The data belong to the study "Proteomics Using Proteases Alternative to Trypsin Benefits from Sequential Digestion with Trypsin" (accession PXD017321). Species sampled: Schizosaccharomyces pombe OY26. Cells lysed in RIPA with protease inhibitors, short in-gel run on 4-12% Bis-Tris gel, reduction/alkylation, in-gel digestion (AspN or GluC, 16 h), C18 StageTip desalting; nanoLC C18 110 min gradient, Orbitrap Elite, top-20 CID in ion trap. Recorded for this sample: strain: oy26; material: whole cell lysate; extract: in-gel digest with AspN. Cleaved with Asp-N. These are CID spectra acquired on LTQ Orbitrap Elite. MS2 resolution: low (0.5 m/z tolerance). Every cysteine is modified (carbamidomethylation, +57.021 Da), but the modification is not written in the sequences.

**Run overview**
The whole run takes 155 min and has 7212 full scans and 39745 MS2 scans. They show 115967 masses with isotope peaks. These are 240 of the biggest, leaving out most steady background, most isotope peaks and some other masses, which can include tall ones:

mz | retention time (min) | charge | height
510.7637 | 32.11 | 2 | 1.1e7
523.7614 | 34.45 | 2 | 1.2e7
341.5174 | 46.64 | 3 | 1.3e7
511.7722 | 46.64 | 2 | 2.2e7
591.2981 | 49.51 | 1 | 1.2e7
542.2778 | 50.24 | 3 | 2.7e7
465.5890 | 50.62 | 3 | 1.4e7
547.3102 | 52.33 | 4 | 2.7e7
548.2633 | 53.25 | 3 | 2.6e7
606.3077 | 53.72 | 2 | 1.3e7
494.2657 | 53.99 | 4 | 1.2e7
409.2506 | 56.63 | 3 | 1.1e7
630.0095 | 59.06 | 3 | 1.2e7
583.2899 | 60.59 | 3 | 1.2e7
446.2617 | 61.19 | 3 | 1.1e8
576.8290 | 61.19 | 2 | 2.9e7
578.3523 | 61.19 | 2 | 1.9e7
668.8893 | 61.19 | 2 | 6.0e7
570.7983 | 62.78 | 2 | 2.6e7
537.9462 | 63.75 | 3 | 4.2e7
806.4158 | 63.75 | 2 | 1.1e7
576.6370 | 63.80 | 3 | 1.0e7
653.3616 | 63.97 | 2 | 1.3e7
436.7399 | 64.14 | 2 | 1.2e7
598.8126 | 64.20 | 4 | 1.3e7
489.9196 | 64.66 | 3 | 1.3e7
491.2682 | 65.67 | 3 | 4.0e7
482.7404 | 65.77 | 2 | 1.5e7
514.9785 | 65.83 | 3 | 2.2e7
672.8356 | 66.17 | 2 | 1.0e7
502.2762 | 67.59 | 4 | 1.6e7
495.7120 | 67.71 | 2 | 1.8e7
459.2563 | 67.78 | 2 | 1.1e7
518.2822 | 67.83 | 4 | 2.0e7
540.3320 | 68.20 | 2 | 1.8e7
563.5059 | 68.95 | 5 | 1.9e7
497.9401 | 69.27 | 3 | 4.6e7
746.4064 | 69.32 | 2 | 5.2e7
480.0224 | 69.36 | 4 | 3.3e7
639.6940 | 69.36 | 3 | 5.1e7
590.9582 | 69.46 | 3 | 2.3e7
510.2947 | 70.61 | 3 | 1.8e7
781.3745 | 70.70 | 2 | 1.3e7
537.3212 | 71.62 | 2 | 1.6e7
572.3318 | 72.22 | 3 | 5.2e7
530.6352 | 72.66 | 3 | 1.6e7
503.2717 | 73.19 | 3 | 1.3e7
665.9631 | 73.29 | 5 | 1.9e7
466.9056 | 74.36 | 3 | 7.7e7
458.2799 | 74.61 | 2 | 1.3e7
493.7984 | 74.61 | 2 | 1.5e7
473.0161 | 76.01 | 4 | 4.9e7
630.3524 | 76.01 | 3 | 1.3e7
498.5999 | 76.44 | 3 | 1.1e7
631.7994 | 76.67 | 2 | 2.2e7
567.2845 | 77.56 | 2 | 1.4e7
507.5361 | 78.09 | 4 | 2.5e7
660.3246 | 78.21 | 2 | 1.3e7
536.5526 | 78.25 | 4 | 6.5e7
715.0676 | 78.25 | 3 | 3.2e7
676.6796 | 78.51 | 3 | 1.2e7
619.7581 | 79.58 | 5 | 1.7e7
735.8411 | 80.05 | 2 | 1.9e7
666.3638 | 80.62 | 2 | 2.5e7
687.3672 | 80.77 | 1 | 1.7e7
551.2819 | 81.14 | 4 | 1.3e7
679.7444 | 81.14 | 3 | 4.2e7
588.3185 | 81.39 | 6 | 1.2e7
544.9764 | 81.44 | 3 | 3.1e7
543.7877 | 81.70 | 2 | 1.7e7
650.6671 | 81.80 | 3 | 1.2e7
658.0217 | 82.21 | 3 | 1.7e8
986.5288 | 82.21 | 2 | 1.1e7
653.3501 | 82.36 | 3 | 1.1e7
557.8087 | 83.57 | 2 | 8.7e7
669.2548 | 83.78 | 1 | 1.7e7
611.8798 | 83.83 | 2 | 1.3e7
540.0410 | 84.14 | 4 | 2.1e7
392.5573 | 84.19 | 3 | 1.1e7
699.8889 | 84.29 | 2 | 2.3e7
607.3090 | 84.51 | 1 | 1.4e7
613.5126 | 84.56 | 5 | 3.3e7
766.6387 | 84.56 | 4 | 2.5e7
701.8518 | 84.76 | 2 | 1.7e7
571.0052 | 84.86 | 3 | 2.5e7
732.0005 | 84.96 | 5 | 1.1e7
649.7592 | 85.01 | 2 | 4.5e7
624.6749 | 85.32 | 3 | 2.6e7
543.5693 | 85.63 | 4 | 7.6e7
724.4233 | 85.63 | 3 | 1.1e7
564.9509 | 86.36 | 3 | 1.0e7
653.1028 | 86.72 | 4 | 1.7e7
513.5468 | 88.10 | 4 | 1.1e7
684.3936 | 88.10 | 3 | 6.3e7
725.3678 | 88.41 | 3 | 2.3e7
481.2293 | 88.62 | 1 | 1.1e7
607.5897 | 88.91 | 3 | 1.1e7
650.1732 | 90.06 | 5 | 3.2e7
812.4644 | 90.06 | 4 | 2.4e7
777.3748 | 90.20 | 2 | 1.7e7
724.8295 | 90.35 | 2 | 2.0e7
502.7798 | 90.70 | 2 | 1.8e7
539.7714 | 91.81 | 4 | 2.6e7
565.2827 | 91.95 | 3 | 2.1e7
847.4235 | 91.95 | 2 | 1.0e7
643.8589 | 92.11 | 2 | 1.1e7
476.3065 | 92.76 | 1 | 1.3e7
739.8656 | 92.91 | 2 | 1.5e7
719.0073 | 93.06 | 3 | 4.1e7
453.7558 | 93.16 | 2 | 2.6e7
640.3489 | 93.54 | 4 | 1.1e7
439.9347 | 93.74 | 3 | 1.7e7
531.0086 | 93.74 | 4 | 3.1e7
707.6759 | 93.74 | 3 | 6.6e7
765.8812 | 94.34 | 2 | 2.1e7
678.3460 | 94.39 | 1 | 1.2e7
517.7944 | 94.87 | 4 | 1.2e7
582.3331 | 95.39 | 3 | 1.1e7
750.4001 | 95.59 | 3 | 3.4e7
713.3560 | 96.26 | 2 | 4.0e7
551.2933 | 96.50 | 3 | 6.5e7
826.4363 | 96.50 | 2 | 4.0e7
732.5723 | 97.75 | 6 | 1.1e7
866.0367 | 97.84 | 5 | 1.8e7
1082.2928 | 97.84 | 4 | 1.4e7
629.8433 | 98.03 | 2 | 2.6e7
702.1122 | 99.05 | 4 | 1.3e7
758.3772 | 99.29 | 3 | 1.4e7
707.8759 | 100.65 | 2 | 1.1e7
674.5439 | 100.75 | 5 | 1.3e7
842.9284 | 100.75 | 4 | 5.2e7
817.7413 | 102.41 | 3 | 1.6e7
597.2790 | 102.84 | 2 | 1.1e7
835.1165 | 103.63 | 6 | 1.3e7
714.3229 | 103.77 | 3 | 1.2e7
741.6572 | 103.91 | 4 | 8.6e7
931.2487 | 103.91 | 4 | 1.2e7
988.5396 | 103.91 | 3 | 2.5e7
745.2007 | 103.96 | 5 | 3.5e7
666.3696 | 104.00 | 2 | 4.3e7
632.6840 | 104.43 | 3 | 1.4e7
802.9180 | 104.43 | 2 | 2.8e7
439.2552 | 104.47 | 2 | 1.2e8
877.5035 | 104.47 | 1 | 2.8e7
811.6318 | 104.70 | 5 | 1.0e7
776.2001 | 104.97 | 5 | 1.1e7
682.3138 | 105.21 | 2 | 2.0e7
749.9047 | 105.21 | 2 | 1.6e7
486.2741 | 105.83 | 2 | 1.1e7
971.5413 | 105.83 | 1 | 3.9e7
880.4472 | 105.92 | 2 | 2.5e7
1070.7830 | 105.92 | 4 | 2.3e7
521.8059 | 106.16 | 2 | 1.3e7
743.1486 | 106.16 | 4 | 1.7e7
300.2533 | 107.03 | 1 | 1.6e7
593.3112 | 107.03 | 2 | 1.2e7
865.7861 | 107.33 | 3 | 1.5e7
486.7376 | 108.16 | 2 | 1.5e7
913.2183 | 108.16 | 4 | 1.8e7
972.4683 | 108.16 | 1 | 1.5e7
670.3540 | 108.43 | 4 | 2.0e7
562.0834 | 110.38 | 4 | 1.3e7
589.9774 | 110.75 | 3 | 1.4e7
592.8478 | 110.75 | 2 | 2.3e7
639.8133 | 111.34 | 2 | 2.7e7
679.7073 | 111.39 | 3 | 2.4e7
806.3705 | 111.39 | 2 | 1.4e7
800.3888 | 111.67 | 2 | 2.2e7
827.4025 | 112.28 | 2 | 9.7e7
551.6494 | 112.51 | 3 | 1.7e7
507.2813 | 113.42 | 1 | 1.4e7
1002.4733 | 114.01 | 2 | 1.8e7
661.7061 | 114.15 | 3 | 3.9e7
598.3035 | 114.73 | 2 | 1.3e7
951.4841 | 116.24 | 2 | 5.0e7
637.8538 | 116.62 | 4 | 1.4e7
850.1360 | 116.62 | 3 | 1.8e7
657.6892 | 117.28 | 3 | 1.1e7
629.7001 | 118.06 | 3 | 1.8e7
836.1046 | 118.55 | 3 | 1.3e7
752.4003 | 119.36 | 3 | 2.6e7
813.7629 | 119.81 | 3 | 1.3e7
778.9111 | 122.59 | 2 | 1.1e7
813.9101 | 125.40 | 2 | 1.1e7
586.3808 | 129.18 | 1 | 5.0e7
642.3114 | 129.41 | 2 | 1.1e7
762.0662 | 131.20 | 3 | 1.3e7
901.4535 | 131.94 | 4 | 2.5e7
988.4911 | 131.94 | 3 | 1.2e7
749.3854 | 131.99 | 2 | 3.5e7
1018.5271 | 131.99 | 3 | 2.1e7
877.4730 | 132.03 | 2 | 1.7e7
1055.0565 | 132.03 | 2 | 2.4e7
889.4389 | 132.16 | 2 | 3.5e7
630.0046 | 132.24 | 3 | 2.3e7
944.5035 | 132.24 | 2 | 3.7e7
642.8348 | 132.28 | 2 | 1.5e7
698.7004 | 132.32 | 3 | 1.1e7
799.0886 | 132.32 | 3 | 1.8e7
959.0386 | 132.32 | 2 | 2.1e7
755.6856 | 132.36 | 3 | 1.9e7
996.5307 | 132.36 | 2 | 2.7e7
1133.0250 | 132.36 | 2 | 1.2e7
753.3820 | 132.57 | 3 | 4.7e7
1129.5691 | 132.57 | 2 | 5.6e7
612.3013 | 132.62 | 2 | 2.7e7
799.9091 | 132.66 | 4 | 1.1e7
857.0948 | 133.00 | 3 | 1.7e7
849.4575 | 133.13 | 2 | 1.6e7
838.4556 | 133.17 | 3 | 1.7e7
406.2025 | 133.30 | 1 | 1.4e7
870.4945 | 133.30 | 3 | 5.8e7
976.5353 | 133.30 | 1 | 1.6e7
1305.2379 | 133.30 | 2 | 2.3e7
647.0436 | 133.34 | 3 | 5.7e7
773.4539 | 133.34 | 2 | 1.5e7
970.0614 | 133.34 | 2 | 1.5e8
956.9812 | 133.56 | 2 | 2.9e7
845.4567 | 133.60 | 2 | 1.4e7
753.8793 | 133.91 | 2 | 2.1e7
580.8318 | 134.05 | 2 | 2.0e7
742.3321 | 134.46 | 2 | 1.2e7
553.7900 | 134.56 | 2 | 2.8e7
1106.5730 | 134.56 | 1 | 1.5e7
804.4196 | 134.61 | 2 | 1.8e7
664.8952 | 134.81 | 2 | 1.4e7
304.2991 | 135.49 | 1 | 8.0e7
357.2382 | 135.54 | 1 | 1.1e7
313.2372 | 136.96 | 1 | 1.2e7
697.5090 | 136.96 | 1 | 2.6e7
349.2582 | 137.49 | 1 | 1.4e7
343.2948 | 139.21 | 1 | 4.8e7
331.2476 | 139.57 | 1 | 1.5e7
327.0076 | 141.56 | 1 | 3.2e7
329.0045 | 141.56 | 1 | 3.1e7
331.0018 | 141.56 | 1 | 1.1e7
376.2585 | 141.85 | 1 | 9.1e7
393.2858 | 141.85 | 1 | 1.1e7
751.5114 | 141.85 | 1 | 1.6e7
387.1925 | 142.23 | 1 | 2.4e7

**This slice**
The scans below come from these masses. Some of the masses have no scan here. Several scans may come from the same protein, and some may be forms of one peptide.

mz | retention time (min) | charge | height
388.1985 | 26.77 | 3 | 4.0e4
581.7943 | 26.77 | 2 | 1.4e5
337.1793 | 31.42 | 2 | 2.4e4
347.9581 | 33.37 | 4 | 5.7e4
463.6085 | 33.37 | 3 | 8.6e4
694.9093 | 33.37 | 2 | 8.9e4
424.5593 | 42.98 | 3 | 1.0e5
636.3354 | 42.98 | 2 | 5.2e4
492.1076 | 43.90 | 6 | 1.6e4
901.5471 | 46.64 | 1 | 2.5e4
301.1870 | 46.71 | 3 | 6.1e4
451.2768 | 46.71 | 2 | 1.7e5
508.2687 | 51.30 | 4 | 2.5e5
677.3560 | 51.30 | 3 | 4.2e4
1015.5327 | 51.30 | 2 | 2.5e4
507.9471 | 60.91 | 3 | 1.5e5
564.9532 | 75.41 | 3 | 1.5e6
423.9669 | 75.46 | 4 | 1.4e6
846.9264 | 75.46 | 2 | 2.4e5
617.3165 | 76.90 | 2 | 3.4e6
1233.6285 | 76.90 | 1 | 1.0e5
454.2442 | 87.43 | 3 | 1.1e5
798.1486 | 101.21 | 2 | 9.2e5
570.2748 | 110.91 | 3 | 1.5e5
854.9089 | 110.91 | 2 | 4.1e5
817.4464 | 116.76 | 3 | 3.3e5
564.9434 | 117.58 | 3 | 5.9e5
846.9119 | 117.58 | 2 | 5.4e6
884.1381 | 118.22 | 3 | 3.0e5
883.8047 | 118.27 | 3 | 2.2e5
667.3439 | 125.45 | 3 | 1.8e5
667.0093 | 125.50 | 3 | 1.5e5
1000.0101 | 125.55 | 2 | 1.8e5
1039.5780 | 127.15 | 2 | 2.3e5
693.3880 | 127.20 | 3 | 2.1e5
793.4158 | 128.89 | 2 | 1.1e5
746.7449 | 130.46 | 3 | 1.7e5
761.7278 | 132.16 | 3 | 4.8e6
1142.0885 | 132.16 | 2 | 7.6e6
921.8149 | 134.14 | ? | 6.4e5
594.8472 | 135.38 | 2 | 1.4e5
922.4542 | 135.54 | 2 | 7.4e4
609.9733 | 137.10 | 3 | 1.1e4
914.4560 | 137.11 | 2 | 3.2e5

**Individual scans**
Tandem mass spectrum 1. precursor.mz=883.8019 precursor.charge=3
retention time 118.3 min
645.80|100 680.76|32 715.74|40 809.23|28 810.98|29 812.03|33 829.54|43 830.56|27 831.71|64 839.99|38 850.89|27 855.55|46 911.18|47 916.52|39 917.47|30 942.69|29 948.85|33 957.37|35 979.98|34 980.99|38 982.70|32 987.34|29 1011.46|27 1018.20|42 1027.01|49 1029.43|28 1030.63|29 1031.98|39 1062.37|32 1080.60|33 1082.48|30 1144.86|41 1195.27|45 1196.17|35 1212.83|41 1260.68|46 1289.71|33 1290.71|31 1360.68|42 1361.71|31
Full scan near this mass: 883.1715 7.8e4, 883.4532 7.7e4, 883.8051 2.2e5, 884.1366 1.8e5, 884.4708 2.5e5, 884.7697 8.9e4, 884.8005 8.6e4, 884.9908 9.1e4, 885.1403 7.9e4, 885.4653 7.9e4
Annotated peaks: 645.80 -> b11++, 680.76 -> y12++, 810.98 -> b14++, 829.54 -> y7, 830.56 -> y7 13C, 911.18 -> b16++, 916.52 -> y8, 1011.46 -> y9-H2O, 1029.43 -> y9, 1062.37 -> b9, 1144.86 -> b20++, 1195.27 -> b21++, 1289.71 -> b11, 1290.71 -> b11 13C, 1360.68 -> y12, 1361.71 -> y12 13C
Ranked matches:
  MRLNAEFLSQVPSFISPLKETEL (confidence 0.90)

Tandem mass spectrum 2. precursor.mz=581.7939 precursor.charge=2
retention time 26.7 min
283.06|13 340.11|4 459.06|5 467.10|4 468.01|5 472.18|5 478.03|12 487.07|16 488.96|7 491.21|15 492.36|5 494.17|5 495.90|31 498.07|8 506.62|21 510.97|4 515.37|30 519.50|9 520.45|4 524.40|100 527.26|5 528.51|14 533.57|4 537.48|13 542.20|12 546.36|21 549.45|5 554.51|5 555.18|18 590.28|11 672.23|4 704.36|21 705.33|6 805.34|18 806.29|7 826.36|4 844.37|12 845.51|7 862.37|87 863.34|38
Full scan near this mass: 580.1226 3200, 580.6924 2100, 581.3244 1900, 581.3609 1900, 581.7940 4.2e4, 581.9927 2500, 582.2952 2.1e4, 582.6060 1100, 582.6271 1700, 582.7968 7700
Annotated peaks: 283.06 -> b3-H2O, 340.11 -> b4-H2O, 459.06 -> b5, 491.21 -> y5, 492.36 -> y5 13C, 495.90 -> y10++, 515.37 -> y11-H2O++, 524.40 -> y11++, 537.48 -> b11++, 555.18 -> b6-H2O, 590.28 -> y6, 672.23 -> b7, 704.36 -> y7, 705.33 -> y7 13C, 805.34 -> y8, 806.29 -> y8 13C, 844.37 -> y9-H2O, 845.51 -> y9-H2O 13C, 862.37 -> y9, 863.34 -> y9 13C
Ranked matches:
  DGKGTNVRGSTA (confidence 0.99)

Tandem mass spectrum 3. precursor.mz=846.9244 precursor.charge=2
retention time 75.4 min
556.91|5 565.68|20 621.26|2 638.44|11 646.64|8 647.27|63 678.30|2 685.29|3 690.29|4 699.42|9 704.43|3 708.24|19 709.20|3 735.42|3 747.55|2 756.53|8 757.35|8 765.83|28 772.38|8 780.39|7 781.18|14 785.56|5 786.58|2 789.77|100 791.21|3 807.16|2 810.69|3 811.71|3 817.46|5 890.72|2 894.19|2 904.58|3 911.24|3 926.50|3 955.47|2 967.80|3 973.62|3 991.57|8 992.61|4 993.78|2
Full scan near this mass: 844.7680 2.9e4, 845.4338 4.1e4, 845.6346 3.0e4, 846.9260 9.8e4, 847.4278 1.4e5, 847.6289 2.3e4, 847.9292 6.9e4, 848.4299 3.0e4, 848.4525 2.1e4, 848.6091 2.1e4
Annotated peaks: 647.27 -> y10++, 685.29 -> b6, 772.38 -> b7, 789.77 -> y13++, 817.46 -> y6-NH3, 904.58 -> y7-NH3, 991.57 -> y8-NH3, 992.61 -> y8-NH3 13C
Ranked matches:
  DGIDFHSSINRLRY (confidence 0.98)

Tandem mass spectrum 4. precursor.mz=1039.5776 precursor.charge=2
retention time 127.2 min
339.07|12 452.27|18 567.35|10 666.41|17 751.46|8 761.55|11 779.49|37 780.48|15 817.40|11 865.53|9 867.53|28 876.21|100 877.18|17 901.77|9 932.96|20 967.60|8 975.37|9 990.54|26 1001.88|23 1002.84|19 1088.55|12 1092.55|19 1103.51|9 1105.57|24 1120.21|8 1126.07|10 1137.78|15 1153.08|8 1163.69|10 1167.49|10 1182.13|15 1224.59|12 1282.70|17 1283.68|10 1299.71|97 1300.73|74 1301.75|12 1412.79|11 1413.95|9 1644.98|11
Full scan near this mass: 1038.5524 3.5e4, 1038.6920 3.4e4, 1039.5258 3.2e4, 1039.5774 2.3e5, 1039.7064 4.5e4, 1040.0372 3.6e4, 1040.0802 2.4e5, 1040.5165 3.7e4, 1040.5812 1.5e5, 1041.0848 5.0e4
Annotated peaks: 666.41 -> b6, 751.46 -> a7, 761.55 -> b7-H2O, 779.49 -> b7, 780.48 -> b7 13C, 876.21 -> y17++, 901.77 -> b17++, 990.54 -> y10, 1088.55 -> b10, 1103.51 -> y11, 1282.70 -> y13-NH3, 1283.68 -> y13-NH3 13C, 1299.71 -> y13, 1300.73 -> y13 13C, 1412.79 -> y14, 1413.95 -> y14 13C
Ranked matches:
  DVLPQLLPVLKQGLESANSG (confidence 0.90)

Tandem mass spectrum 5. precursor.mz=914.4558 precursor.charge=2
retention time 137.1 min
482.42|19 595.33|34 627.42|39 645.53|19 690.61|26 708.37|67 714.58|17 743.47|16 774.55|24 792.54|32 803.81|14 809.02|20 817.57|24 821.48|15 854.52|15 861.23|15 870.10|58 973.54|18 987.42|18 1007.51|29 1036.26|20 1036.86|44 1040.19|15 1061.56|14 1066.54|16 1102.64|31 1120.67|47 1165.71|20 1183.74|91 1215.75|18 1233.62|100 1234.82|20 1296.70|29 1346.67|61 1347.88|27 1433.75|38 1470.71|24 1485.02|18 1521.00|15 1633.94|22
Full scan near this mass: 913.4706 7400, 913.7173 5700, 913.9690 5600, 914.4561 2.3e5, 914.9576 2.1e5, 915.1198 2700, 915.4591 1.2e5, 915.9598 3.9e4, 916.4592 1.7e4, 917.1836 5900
Annotated peaks: 482.42 -> y5, 595.33 -> y6, 627.42 -> b6-H2O, 645.53 -> b6, 708.37 -> y7, 774.55 -> b7-H2O, 792.54 -> b7, 821.48 -> y8, 1007.51 -> b9, 1036.86 -> y10, 1102.64 -> b10-H2O, 1120.67 -> b10, 1165.71 -> y11-H2O, 1183.74 -> y11, 1215.75 -> b11-H2O, 1233.62 -> b11, 1296.70 -> y12, 1346.67 -> b12, 1433.75 -> b13, 1470.71 -> y14, 1521.00 -> b14, 1633.94 -> b15-H2O
Ranked matches:
  DEISSLFQSLILSSMSA (confidence 0.99)

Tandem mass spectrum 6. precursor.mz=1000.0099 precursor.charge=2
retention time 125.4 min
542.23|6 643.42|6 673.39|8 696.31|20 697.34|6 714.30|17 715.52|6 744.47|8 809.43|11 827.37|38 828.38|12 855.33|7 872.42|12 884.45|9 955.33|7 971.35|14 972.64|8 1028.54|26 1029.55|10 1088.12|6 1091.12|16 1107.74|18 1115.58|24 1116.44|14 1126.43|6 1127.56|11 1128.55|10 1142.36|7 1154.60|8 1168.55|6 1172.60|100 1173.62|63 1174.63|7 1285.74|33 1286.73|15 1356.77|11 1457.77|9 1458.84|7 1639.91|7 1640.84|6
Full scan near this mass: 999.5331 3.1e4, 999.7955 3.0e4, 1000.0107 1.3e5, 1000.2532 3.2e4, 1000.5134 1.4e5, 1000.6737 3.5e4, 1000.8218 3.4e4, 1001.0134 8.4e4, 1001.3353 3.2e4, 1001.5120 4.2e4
Annotated peaks: 542.23 -> b5, 673.39 -> y6, 696.31 -> b7-H2O, 714.30 -> b7, 744.47 -> y7, 809.43 -> b8-H2O, 827.37 -> b8, 828.38 -> b8 13C, 855.33 -> y8-NH3, 872.42 -> y8, 884.45 -> b9, 971.35 -> b10 or y9, 1028.54 -> y10, 1029.55 -> y10 13C, 1115.58 -> y11, 1116.44 -> y11 13C, 1127.56 -> b12, 1128.55 -> b12 13C, 1154.60 -> y12-H2O, 1172.60 -> y12, 1173.62 -> y12 13C, 1285.74 -> y13, 1286.73 -> y13 13C, 1356.77 -> y14, 1457.77 -> y15, 1458.84 -> y15 13C, 1639.91 -> b17, 1640.84 -> b17 13C
Ranked matches:
  DPSELTAIGSGVQASLIGHF (confidence 0.99)

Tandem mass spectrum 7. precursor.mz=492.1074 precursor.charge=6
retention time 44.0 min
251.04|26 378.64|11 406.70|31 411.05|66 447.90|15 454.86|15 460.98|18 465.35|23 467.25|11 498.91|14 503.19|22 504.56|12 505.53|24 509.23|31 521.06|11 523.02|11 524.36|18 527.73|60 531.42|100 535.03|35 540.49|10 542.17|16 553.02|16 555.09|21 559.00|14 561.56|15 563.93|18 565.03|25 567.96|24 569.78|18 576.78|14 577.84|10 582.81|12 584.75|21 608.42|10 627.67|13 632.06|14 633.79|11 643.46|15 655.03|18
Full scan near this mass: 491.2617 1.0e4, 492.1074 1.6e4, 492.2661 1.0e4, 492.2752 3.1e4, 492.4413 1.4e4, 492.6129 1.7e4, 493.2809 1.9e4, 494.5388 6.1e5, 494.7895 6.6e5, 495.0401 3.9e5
Annotated peaks: 251.04 -> a2, 509.23 -> b4, 643.46 -> y6, 655.03 -> b10++
Ranked matches:
  DYETKRWEAEVRAKQSAKKPAKLSK (confidence 0.60)

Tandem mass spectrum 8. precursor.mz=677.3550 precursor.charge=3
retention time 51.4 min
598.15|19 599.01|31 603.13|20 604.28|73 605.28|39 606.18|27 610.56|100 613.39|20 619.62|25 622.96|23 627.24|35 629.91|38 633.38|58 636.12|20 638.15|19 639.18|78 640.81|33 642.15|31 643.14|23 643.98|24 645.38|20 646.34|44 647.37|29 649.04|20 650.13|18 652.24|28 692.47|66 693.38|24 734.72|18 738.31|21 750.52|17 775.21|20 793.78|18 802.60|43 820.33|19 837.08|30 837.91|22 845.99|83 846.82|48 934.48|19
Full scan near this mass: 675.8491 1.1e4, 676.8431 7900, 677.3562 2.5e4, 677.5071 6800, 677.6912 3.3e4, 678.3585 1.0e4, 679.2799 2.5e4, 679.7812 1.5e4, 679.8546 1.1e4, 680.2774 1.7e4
Annotated peaks: 639.18 -> y17+++, 692.47 -> y6, 693.38 -> y6 13C, 802.60 -> y14++, 820.33 -> y7, 845.99 -> y15++, 934.48 -> y8
Ranked matches:
  DSHSQVRNTANKSLLRFG (confidence 0.90)

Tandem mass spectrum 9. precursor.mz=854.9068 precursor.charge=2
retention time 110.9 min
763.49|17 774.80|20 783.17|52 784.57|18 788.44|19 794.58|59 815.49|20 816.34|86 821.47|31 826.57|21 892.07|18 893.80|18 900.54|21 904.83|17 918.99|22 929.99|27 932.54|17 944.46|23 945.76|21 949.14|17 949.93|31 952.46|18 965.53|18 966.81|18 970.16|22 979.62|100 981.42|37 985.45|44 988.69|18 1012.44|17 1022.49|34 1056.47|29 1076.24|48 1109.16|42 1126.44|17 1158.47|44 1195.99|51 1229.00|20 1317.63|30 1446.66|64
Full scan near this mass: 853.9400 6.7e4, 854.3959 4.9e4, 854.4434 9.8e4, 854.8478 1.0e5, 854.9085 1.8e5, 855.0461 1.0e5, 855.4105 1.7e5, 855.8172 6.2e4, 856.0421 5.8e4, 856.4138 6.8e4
Annotated peaks: 981.42 -> y8, 985.45 -> b9, 1056.47 -> b10, 1317.63 -> b12, 1446.66 -> b13
Ranked matches:
  DLVTEAVEKANM[Oxidation]EPF (confidence 0.90)

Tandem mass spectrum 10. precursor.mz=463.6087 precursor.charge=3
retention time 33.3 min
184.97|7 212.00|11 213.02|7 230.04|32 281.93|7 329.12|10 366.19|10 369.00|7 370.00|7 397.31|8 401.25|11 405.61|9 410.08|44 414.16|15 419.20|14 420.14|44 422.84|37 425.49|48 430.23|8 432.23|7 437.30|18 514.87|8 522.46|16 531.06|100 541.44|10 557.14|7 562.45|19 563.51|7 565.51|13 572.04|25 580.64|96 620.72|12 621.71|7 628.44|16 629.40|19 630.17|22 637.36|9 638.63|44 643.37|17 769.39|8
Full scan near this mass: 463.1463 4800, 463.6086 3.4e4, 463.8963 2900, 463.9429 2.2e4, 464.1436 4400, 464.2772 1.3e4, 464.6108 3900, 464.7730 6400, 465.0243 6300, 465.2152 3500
Annotated peaks: 212.00 -> b2-H2O, 230.04 -> b2, 281.93 -> y5++, 329.12 -> b3, 410.08 -> y7++, 420.14 -> b11+++, 425.49 -> y11+++, 531.06 -> y9++, 562.45 -> y5, 563.51 -> y5 13C, 565.51 -> b10++, 580.64 -> y10++, 628.44 -> y11-H2O++, 629.40 -> b11++, 637.36 -> y11++
Ranked matches:
  DNVLEKKSSKKL (confidence 0.99)

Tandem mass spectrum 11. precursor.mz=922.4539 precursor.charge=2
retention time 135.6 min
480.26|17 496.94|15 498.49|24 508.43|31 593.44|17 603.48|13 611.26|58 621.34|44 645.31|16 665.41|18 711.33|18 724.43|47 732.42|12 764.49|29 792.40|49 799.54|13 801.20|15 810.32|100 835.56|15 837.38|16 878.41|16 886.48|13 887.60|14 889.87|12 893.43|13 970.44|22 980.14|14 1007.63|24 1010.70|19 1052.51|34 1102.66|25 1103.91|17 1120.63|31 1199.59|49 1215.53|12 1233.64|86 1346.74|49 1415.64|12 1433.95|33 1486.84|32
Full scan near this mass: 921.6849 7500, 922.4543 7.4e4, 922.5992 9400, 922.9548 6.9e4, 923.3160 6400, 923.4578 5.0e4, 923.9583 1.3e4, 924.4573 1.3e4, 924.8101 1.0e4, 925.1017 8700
Against scan 5, this peptide measures about 16.00 Da heavier. Recurring here: scan 5's b6, b7, b9, b10, b11, b12 and b13. Shifted by that mass: scan 5's y6 to 611.26, y7 to 724.43, y8 to 837.38, y10 to 1052.51, y11 to 1199.59.
Annotated peaks: 480.26 -> y5-H2O, 611.26 -> y6, 645.31 -> b6, 724.43 -> y7, 764.49 -> a7, 792.40 -> b7, 837.38 -> y8, 1007.63 -> b9, 1052.51 -> y10, 1102.66 -> b10-H2O, 1120.63 -> b10, 1199.59 -> y11, 1215.53 -> b11-H2O, 1233.64 -> b11, 1346.74 -> b12, 1415.64 -> b13-H2O, 1433.95 -> b13, 1486.84 -> y14
Ranked matches:
  DEISSLFQSLILSSM[Oxidation]SA (confidence 0.99)

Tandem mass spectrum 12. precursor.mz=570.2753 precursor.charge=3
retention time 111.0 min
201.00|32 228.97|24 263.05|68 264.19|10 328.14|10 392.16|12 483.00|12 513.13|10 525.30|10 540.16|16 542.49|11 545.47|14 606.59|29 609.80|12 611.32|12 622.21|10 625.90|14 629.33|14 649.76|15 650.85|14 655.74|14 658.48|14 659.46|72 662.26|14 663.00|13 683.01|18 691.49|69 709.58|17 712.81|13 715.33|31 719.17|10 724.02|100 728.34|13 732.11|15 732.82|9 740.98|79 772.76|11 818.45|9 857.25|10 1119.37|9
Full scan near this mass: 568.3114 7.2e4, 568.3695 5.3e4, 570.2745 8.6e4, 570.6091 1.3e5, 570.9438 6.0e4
Annotated peaks: 201.00 -> a2, 228.97 -> b2, 263.05 -> y2, 328.14 -> b3, 392.16 -> y3, 540.16 -> b5-H2O, 611.32 -> b6-H2O, 629.33 -> b6, 659.46 -> b12++, 691.49 -> y12++, 715.33 -> b13-H2O++ or b13-NH3++, 724.02 -> b13++ or y6, 728.34 -> b7, 740.98 -> y13++, 772.76 -> b14++, 857.25 -> b8
Ranked matches:
  DLVTEAVEKANM[Oxidation]EPF (confidence 0.99)

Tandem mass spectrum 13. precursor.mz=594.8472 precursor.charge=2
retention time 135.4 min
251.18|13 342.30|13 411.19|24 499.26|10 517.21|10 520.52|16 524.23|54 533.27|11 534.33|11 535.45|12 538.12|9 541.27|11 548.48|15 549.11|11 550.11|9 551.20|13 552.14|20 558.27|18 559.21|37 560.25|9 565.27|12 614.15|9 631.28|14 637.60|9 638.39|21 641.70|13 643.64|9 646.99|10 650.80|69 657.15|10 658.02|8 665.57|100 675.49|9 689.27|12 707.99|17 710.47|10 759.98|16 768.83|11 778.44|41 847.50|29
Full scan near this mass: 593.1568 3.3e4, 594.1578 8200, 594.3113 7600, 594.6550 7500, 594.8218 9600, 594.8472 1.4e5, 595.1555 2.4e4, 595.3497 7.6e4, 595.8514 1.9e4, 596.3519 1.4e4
Annotated peaks: 342.30 -> b3, 411.19 -> y4, 524.23 -> y5, 534.33 -> b5-H2O, 552.14 -> b5, 665.57 -> b6, 778.44 -> b7, 847.50 -> y8
Ranked matches:
  DLLPLLLTSFG (confidence 0.90)

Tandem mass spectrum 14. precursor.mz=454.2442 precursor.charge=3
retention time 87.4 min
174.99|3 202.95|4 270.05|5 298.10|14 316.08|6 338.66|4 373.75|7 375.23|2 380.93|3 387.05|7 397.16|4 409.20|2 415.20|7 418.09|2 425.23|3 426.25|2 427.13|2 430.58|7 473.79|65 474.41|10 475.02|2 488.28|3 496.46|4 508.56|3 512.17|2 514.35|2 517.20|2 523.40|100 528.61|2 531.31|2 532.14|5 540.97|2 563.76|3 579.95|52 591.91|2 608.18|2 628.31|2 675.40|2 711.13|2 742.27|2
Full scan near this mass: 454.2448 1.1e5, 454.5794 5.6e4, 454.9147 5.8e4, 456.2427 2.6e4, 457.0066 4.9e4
Annotated peaks: 202.95 -> b2, 298.10 -> b3-H2O, 316.08 -> b3, 373.75 -> y6++, 375.23 -> y3, 397.16 -> b4-H2O, 415.20 -> b4, 425.23 -> b8++, 473.79 -> y8++, 512.17 -> y4, 523.40 -> y9++, 579.95 -> y10++, 675.40 -> y5
Ranked matches:
  DSLVSIAYHSLR (confidence 0.99)

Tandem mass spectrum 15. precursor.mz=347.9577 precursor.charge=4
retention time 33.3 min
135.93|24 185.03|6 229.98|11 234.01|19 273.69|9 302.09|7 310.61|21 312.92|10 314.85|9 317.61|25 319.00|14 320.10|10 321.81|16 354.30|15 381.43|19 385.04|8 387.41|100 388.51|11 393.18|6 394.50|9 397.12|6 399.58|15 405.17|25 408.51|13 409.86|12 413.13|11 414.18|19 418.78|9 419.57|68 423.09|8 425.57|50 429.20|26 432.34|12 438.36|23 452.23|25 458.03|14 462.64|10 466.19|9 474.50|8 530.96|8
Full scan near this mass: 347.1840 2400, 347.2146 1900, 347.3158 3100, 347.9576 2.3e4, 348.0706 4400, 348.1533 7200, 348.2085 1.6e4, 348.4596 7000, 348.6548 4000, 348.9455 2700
Same neutral mass as scan 10, at another charge and at about the same time. Recurring here: that scan's b2, y7++, y9++ and y11+++.
Annotated peaks: 229.98 -> b2, 387.41 -> y10+++, 409.86 -> y7++, 425.57 -> y11+++, 458.03 -> b8++, 474.50 -> y8++, 530.96 -> y9++
Ranked matches:
  DNVLEKKSSKKL (confidence 0.99)

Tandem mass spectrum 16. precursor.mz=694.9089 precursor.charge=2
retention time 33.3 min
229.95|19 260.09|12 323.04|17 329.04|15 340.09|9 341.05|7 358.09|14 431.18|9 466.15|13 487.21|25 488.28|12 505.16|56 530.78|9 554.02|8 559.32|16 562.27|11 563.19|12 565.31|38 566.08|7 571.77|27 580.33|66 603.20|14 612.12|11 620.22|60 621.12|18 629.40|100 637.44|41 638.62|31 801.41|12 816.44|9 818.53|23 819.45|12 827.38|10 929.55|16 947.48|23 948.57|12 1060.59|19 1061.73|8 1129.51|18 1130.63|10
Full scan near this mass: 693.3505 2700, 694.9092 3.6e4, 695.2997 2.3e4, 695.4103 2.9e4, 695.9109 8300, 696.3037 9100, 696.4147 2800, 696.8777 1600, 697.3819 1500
The same neutral mass as scan 10, in a different charge state and at about the same time. The peaks in common include that scan's b2, b3, b10++, b11++, y5, y9++, y10++ and y11++.
Annotated peaks: 229.95 -> b2, 260.09 -> y2, 329.04 -> b3, 530.78 -> y9++, 554.02 -> b5-NH3, 562.27 -> y5, 565.31 -> b10++, 580.33 -> y10++, 629.40 -> b11++, 637.44 -> y11++, 801.41 -> y7-NH3, 818.53 -> y7, 819.45 -> y7 13C, 827.38 -> b7, 929.55 -> y8-H2O, 947.48 -> y8, 948.57 -> y8 13C, 1060.59 -> y9, 1061.73 -> y9 13C, 1129.51 -> b10, 1130.63 -> b10 13C
Ranked matches:
  DNVLEKKSSKKL (confidence 0.99)

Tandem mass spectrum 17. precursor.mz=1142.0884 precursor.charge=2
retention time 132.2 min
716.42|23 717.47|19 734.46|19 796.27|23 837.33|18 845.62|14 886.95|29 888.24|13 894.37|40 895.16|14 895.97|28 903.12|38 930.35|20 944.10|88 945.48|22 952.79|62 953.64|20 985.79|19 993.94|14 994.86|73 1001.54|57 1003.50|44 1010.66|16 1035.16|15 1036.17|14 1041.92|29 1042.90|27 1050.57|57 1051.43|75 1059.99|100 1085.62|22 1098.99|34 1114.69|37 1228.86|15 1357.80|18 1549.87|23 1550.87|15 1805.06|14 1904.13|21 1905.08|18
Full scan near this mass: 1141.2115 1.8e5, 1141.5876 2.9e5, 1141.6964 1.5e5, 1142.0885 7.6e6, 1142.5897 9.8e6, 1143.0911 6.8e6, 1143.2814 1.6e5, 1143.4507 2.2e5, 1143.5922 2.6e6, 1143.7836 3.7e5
Annotated peaks: 716.42 -> b7-H2O, 734.46 -> b7, 903.12 -> b17++, 952.79 -> b18++, 1001.54 -> b10, 1035.16 -> y19++, 1114.69 -> b11, 1228.86 -> b12, 1357.80 -> b13, 1549.87 -> y14, 1550.87 -> y14 13C, 1805.06 -> b17, 1904.13 -> b18, 1905.08 -> b18 13C
Ranked matches:
  DVPHLTAPIGINEGENFVTIF (confidence 0.99)

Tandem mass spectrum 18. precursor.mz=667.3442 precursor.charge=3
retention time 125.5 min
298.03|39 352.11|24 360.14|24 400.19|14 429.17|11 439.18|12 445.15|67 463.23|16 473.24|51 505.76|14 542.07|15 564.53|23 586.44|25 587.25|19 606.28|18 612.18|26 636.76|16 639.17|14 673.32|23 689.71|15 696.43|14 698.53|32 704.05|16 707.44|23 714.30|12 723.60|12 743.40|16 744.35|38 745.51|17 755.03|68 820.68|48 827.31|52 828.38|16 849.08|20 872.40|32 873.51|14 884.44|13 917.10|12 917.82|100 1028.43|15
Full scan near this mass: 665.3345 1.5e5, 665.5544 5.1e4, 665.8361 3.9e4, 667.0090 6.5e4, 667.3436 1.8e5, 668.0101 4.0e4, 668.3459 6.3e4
Annotated peaks: 360.14 -> y3, 429.17 -> b4, 473.24 -> y4, 505.76 -> b11-H2O++ or y10-H2O++, 542.07 -> b5, 564.53 -> b12++, 586.44 -> y5, 673.32 -> y6, 698.53 -> b15-H2O++, 707.44 -> b15++, 714.30 -> b7, 744.35 -> y7, 745.51 -> y7 13C, 755.03 -> b16-H2O++, 820.68 -> b17++, 827.31 -> b8, 828.38 -> b8 13C, 849.08 -> b18++, 872.40 -> y8, 873.51 -> y8 13C, 884.44 -> b9, 917.82 -> b19++, 1028.43 -> b11 or y10
Ranked matches:
  DPSELTAIGSGVQASLIGHF isolated at M+1 (confidence 0.99)

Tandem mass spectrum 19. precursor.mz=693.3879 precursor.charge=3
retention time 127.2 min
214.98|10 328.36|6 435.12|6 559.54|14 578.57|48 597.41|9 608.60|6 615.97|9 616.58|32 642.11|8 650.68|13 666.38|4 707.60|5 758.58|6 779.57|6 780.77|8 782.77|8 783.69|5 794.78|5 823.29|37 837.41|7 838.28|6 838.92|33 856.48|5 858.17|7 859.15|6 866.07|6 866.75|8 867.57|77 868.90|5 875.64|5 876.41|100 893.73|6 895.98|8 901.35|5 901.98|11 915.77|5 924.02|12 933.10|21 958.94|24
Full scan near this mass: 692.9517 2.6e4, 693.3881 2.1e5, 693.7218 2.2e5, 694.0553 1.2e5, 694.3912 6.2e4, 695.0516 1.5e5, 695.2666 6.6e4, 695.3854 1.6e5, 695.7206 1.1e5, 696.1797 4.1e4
The same neutral mass as scan 4, in a different charge state and at about the same time. Shared peaks include scan 4's b6, b7 and b17++.
Annotated peaks: 214.98 -> b2, 328.36 -> b3, 435.12 -> y5, 650.68 -> y13++, 666.38 -> b6, 779.57 -> b7, 866.07 -> b16++, 876.41 -> b8 or y17++, 901.98 -> b17++, 924.02 -> y18-NH3++ or y18-H2O++, 958.94 -> b18++
Ranked matches:
  DVLPQLLPVLKQGLESANSG (confidence 0.99)

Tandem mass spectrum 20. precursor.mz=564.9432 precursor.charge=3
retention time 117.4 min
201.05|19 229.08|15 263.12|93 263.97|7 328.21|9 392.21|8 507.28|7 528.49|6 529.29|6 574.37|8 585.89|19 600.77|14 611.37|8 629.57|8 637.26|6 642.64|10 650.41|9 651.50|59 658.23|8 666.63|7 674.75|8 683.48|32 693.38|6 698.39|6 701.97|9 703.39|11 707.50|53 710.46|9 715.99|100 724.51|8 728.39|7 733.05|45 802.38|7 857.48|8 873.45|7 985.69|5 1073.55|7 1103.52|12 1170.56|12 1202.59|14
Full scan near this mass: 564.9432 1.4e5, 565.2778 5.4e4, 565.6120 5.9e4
Relative to scan 12, this peptide measures about 16.00 Da lighter. The peaks in common include that scan's b2, b3, b7, b8, y2 and y3. Shifted by that mass, divided by the ion's charge: that scan's b12++ to 651.50, y12++ to 683.48, y13++ to 733.05.
Annotated peaks: 201.05 -> a2, 229.08 -> b2, 263.12 -> y2, 328.21 -> b3, 392.21 -> y3, 585.89 -> b11++, 611.37 -> b6-H2O, 637.26 -> y5, 642.64 -> b12-H2O++ or b12-NH3++, 651.50 -> b12++, 683.48 -> y12++, 710.46 -> b7-H2O, 715.99 -> b13++, 728.39 -> b7, 733.05 -> y13++, 857.48 -> b8, 985.69 -> b9, 1170.56 -> b11
Ranked matches:
  DLVTEAVEKANMEPF (confidence 0.99)

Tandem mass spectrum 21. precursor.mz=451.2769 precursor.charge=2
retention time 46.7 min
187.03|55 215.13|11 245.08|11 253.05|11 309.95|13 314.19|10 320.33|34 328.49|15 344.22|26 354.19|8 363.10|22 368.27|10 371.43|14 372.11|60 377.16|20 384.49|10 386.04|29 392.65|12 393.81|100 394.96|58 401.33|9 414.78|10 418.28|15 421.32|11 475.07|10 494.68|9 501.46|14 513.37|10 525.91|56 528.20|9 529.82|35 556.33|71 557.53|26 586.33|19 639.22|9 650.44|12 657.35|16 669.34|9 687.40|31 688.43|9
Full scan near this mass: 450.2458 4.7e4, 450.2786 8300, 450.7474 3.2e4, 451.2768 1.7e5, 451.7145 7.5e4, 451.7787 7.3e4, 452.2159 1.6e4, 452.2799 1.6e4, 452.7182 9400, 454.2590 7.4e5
Annotated peaks: 187.03 -> a2, 215.13 -> b2, 245.08 -> y2, 344.22 -> y6++, 393.81 -> y7++, 586.33 -> b5, 657.35 -> b6, 687.40 -> y6, 688.43 -> y6 13C
Ranked matches:
  DVSRKALL (confidence 0.90)

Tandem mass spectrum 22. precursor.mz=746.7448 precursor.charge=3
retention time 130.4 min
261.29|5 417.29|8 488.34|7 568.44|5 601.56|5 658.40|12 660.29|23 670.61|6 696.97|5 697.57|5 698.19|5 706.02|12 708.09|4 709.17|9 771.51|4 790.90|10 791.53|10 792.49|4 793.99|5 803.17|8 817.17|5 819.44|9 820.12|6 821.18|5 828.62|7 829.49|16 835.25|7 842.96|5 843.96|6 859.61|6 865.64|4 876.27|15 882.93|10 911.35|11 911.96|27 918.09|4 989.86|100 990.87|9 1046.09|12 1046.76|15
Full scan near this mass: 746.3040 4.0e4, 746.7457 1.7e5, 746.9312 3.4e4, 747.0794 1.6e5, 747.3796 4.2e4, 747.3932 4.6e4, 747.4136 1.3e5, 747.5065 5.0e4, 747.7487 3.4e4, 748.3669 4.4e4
Annotated peaks: 261.29 -> y2, 417.29 -> y3, 488.34 -> y4, 601.56 -> y5, 658.40 -> y6, 660.29 -> b20+++, 670.61 -> b13++, 696.97 -> b14-H2O++, 706.02 -> b14++, 771.51 -> y7, 790.90 -> b16++, 819.44 -> b17++, 828.62 -> y8, 876.27 -> b18++, 911.96 -> b19++, 989.86 -> b20++, 1046.09 -> b21++
Ranked matches:
  DRQGAAQGLSEILAGLGLARLE (confidence 0.90)

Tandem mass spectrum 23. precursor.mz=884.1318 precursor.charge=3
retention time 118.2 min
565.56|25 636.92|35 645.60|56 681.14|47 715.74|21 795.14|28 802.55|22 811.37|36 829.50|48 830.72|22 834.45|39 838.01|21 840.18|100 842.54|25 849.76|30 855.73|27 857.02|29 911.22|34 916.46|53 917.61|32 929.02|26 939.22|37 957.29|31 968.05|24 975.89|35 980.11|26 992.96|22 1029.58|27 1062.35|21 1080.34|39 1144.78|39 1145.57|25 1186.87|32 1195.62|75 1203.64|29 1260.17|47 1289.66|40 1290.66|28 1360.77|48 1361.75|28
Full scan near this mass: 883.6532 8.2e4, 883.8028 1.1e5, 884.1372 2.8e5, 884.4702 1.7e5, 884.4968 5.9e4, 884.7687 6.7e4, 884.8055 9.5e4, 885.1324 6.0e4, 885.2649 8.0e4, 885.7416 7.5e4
Annotated peaks: 681.14 -> y12++, 802.55 -> b14-H2O++, 811.37 -> b14++, 829.50 -> y7, 838.01 -> y15++, 916.46 -> y8, 917.61 -> y8 13C, 968.05 -> y17++, 1029.58 -> y9, 1195.62 -> b21++, 1260.17 -> y22++ or b22++, 1360.77 -> y12, 1361.75 -> y12 13C
Ranked matches:
  MRLN[Deamidated]AEFLSQVPSFISPLKETEL (confidence 0.45)
  MRLNAEFLSQ[Deamidated]VPSFISPLKETEL (confidence 0.30)
  MR[Deamidated]LNAEFLSQVPSFISPLKETEL (confidence 0.10)
These differ only in where the modification sits.

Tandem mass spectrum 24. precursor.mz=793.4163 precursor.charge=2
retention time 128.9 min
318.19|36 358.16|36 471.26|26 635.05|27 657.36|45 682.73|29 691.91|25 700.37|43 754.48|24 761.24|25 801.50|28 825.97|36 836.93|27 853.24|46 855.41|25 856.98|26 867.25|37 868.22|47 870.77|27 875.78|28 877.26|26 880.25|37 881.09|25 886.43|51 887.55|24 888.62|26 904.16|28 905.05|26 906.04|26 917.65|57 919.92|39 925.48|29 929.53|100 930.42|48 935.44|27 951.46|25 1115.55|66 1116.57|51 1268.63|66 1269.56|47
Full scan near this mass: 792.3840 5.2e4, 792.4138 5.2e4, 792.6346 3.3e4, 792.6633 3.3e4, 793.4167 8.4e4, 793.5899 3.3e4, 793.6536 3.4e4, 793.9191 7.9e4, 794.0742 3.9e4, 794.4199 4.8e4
Annotated peaks: 318.19 -> y2, 358.16 -> b3, 471.26 -> b4, 635.05 -> b11++, 657.36 -> b5, 700.37 -> y6, 801.50 -> y7, 886.43 -> b7, 887.55 -> b7 13C, 929.53 -> y8, 930.42 -> y8 13C, 1115.55 -> y9, 1116.57 -> y9 13C, 1268.63 -> b11, 1269.56 -> b11 13C
Ranked matches:
  DLEIWKTPEGVLW (confidence 0.99)

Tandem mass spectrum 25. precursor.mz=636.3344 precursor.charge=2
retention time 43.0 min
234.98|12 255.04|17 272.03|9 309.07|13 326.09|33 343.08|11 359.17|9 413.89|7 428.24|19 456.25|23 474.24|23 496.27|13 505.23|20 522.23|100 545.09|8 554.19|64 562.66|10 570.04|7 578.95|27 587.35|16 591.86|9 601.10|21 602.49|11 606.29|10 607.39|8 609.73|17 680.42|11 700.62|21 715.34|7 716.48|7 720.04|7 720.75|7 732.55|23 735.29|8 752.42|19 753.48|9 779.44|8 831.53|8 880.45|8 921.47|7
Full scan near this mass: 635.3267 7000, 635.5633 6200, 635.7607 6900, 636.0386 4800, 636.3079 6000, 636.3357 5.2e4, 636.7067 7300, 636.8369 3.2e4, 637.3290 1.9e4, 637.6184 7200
Annotated peaks: 234.98 -> a2, 505.23 -> y9++, 554.19 -> b10++, 570.04 -> y10-H2O++, 578.95 -> y10++, 735.29 -> b6, 752.42 -> y7, 753.48 -> y7 13C, 880.45 -> y8, 921.47 -> b8
Ranked matches:
  DFEKSKSVGKF (confidence 0.99)

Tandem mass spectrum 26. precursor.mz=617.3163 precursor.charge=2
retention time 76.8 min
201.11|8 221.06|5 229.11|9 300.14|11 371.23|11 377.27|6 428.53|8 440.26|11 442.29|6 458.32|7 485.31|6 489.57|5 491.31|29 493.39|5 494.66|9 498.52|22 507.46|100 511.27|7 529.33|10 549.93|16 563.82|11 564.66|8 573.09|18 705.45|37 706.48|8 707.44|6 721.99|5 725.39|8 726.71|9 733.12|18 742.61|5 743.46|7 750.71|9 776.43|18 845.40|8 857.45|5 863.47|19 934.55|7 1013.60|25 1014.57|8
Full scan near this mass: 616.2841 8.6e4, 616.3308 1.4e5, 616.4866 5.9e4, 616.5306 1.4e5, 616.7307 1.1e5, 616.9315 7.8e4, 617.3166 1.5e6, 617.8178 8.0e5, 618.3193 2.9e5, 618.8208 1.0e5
Annotated peaks: 201.11 -> a2, 221.06 -> y2, 229.11 -> b2, 300.14 -> b3, 371.23 -> b4, 377.27 -> y3, 440.26 -> b5-H2O, 458.32 -> b5, 491.31 -> y4, 507.46 -> b10++, 511.27 -> b6-H2O, 529.33 -> b6, 573.09 -> b11++, 705.45 -> y6, 706.48 -> y6 13C, 725.39 -> b8-H2O, 743.46 -> b8, 776.43 -> y7, 845.40 -> y8-H2O, 857.45 -> b9, 863.47 -> y8, 934.55 -> y9, 1013.60 -> b10, 1014.57 -> b10 13C
Ranked matches:
  DLAASATLNRMA (confidence 0.99)

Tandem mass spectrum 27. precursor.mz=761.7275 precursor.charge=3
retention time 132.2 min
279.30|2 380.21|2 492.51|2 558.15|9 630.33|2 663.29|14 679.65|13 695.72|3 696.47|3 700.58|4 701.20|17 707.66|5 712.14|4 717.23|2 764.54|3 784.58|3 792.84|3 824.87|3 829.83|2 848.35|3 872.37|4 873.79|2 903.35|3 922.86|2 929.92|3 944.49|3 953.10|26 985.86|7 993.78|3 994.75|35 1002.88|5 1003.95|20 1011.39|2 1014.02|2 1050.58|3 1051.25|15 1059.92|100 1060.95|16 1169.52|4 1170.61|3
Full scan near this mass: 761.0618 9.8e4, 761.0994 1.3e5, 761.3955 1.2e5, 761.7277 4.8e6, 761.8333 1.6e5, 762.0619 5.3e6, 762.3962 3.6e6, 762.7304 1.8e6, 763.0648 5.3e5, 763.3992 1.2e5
Annotated peaks: 279.30 -> y2, 380.21 -> y3, 558.15 -> b11++, 663.29 -> b6, 679.65 -> b13++, 944.49 -> b9, 1002.88 -> b19++, 1050.58 -> b20-H2O++, 1059.92 -> b20++, 1169.52 -> y10, 1170.61 -> y10 13C
Ranked matches:
  DVPHLTAPIGINEGENFVTIF (confidence 0.99)

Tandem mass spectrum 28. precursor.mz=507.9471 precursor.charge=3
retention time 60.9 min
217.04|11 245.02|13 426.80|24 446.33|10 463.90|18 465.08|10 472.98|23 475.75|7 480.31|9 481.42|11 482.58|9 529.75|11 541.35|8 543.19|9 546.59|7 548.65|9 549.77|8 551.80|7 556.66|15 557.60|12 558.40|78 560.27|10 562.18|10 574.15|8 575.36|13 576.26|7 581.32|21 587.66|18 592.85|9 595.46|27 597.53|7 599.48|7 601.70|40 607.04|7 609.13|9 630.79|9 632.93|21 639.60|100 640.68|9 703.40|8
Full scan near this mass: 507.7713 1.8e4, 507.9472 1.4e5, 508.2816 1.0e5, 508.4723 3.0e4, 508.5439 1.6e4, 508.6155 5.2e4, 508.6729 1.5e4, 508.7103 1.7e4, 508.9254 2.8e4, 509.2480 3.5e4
Annotated peaks: 217.04 -> a2, 245.02 -> b2, 426.80 -> y11+++, 446.33 -> y4, 472.98 -> y8++, 529.75 -> y9++ or b9-H2O++, 560.27 -> b5-H2O, 575.36 -> y5, 639.60 -> y11++, 703.40 -> y6
Ranked matches:
  DEYGIIKKETIGR (confidence 0.99)

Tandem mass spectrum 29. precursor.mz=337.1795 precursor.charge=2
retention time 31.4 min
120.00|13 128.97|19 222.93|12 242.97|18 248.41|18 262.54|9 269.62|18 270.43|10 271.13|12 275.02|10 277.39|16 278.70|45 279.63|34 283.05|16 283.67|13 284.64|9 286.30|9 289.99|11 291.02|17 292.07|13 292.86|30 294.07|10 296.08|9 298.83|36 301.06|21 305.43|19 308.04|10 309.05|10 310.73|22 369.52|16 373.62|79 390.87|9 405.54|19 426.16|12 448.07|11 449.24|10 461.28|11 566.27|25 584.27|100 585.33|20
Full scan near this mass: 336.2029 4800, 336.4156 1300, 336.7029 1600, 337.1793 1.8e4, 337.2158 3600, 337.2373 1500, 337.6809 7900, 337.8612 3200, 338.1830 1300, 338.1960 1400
Annotated peaks: 283.05 -> b3-H2O, 301.06 -> b3, 566.27 -> b6-H2O, 584.27 -> b6, 585.33 -> b6 13C
Ranked matches:
  DGKPSVA (confidence 0.60)
  SNVSPVA (confidence 0.10)
The evidence is split between these peptides.

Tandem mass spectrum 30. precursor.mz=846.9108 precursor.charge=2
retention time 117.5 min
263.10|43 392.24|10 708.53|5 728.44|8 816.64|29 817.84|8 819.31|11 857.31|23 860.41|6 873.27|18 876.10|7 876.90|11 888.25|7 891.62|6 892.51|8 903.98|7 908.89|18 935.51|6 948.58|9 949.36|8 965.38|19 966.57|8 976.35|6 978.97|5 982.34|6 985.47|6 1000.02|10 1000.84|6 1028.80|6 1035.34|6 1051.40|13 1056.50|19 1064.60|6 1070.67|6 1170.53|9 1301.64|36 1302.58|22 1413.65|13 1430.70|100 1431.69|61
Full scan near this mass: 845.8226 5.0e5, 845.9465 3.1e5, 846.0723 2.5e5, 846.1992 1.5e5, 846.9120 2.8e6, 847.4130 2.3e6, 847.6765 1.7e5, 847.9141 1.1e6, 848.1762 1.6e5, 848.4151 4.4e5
The same neutral mass as scan 20, at another charge and at about the same time. The peaks in common include scan 20's b7, b8, b9, b11, y2 and y3.
Annotated peaks: 263.10 -> y2, 392.24 -> y3, 728.44 -> b7, 819.31 -> y7-NH3, 857.31 -> b8, 965.38 -> y8, 966.57 -> y8 13C, 985.47 -> b9, 1056.50 -> b10, 1064.60 -> y9, 1170.53 -> b11, 1301.64 -> b12, 1302.58 -> b12 13C, 1413.65 -> b13-NH3, 1430.70 -> b13, 1431.69 -> b13 13C
Ranked matches:
  DLVTEAVEKANMEPF (confidence 0.99)

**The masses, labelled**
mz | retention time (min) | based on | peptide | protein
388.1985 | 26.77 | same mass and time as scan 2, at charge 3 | DGKGTNVRGSTA | SPAC57A7.12
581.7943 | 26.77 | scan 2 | DGKGTNVRGSTA | SPAC57A7.12
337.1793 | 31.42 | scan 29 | DGKPSVA (uncertain) | gcn1, if the peptide is right
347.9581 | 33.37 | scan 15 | DNVLEKKSSKKL | gcn1
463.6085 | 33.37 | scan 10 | DNVLEKKSSKKL | gcn1
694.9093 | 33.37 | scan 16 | DNVLEKKSSKKL | gcn1
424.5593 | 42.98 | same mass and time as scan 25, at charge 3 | DFEKSKSVGKF | gcn1
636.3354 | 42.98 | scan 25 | DFEKSKSVGKF | gcn1
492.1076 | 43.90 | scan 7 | DYETKRWEAEVRAKQSAKKPAKLSK (uncertain) | gcn1, if the peptide is right
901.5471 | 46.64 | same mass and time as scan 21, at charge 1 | DVSRKALL | gcn1
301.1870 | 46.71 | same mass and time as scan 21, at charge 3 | DVSRKALL | gcn1
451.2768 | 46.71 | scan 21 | DVSRKALL | gcn1
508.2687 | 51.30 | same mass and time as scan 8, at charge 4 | DSHSQVRNTANKSLLRFG | gcn1
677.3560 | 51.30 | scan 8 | DSHSQVRNTANKSLLRFG | gcn1
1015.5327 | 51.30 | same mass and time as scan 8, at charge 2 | DSHSQVRNTANKSLLRFG | gcn1
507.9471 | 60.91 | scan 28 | DEYGIIKKETIGR | gcn1
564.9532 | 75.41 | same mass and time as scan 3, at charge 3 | DGIDFHSSINRLRY | SPAC57A7.12
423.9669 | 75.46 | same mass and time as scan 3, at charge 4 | DGIDFHSSINRLRY | SPAC57A7.12
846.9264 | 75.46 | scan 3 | DGIDFHSSINRLRY | SPAC57A7.12
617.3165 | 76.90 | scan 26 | DLAASATLNRMA | SPAC57A7.12
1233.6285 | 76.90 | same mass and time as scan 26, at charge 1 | DLAASATLNRMA | SPAC57A7.12
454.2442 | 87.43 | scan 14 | DSLVSIAYHSLR | gcn1
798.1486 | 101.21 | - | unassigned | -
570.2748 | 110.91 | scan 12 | DLVTEAVEKANM[Oxidation]EPF | SPAC57A7.12
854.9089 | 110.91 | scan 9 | DLVTEAVEKANM[Oxidation]EPF | SPAC57A7.12
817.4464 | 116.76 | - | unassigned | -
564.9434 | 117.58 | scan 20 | DLVTEAVEKANMEPF | SPAC57A7.12
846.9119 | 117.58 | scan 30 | DLVTEAVEKANMEPF | SPAC57A7.12
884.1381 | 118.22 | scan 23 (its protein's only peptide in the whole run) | MRLN[Deamidated]AEFLSQVPSFISPLKETEL (site uncertain) | lea1 (rests on one peptide)
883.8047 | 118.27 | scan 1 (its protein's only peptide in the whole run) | MRLNAEFLSQVPSFISPLKETEL | lea1 (rests on one peptide)
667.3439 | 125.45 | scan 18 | DPSELTAIGSGVQASLIGHF isolated at M+1 | SPAC57A7.12
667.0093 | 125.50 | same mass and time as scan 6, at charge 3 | DPSELTAIGSGVQASLIGHF | SPAC57A7.12
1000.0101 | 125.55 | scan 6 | DPSELTAIGSGVQASLIGHF | SPAC57A7.12
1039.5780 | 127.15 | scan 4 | DVLPQLLPVLKQGLESANSG | gcn1
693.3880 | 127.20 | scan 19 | DVLPQLLPVLKQGLESANSG | gcn1
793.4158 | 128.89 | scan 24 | DLEIWKTPEGVLW | gcn1
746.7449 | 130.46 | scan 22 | DRQGAAQGLSEILAGLGLARLE | gcn1
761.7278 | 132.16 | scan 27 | DVPHLTAPIGINEGENFVTIF | SPAC57A7.12
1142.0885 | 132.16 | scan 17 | DVPHLTAPIGINEGENFVTIF | SPAC57A7.12
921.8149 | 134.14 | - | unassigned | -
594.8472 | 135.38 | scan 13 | DLLPLLLTSFG | gcn1
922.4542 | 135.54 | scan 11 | DEISSLFQSLILSSM[Oxidation]SA | gcn1
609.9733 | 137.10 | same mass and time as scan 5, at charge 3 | DEISSLFQSLILSSMSA | gcn1
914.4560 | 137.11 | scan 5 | DEISSLFQSLILSSMSA | gcn1

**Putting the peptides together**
- Scans 2, 3, 6, 9, 12, 17, 18, 20, 26, 27 and 30: 6 peptides of Heat shock protein 70 homolog C57A7.12 (SPAC57A7.12, P87142). These scans cover residues 313-353, 396-415, 430-450 and 555-566 of its 566 residues.
- Scans 4, 5, 8, 10, 11, 13, 14, 15, 16, 19, 21, 22, 24, 25 and 28: 11 peptides of eIF-2-alpha kinase activator gcn1 (gcn1, Q10105). These scans cover residues 640-650, 656-672, 786-810, 1191-1203, 1443-1453, 1533-1550, 1696-1717, 1848-1855, 1940-1959 and 2212-2223 of its 2670 residues. Scans 7 and 29 may belong here too.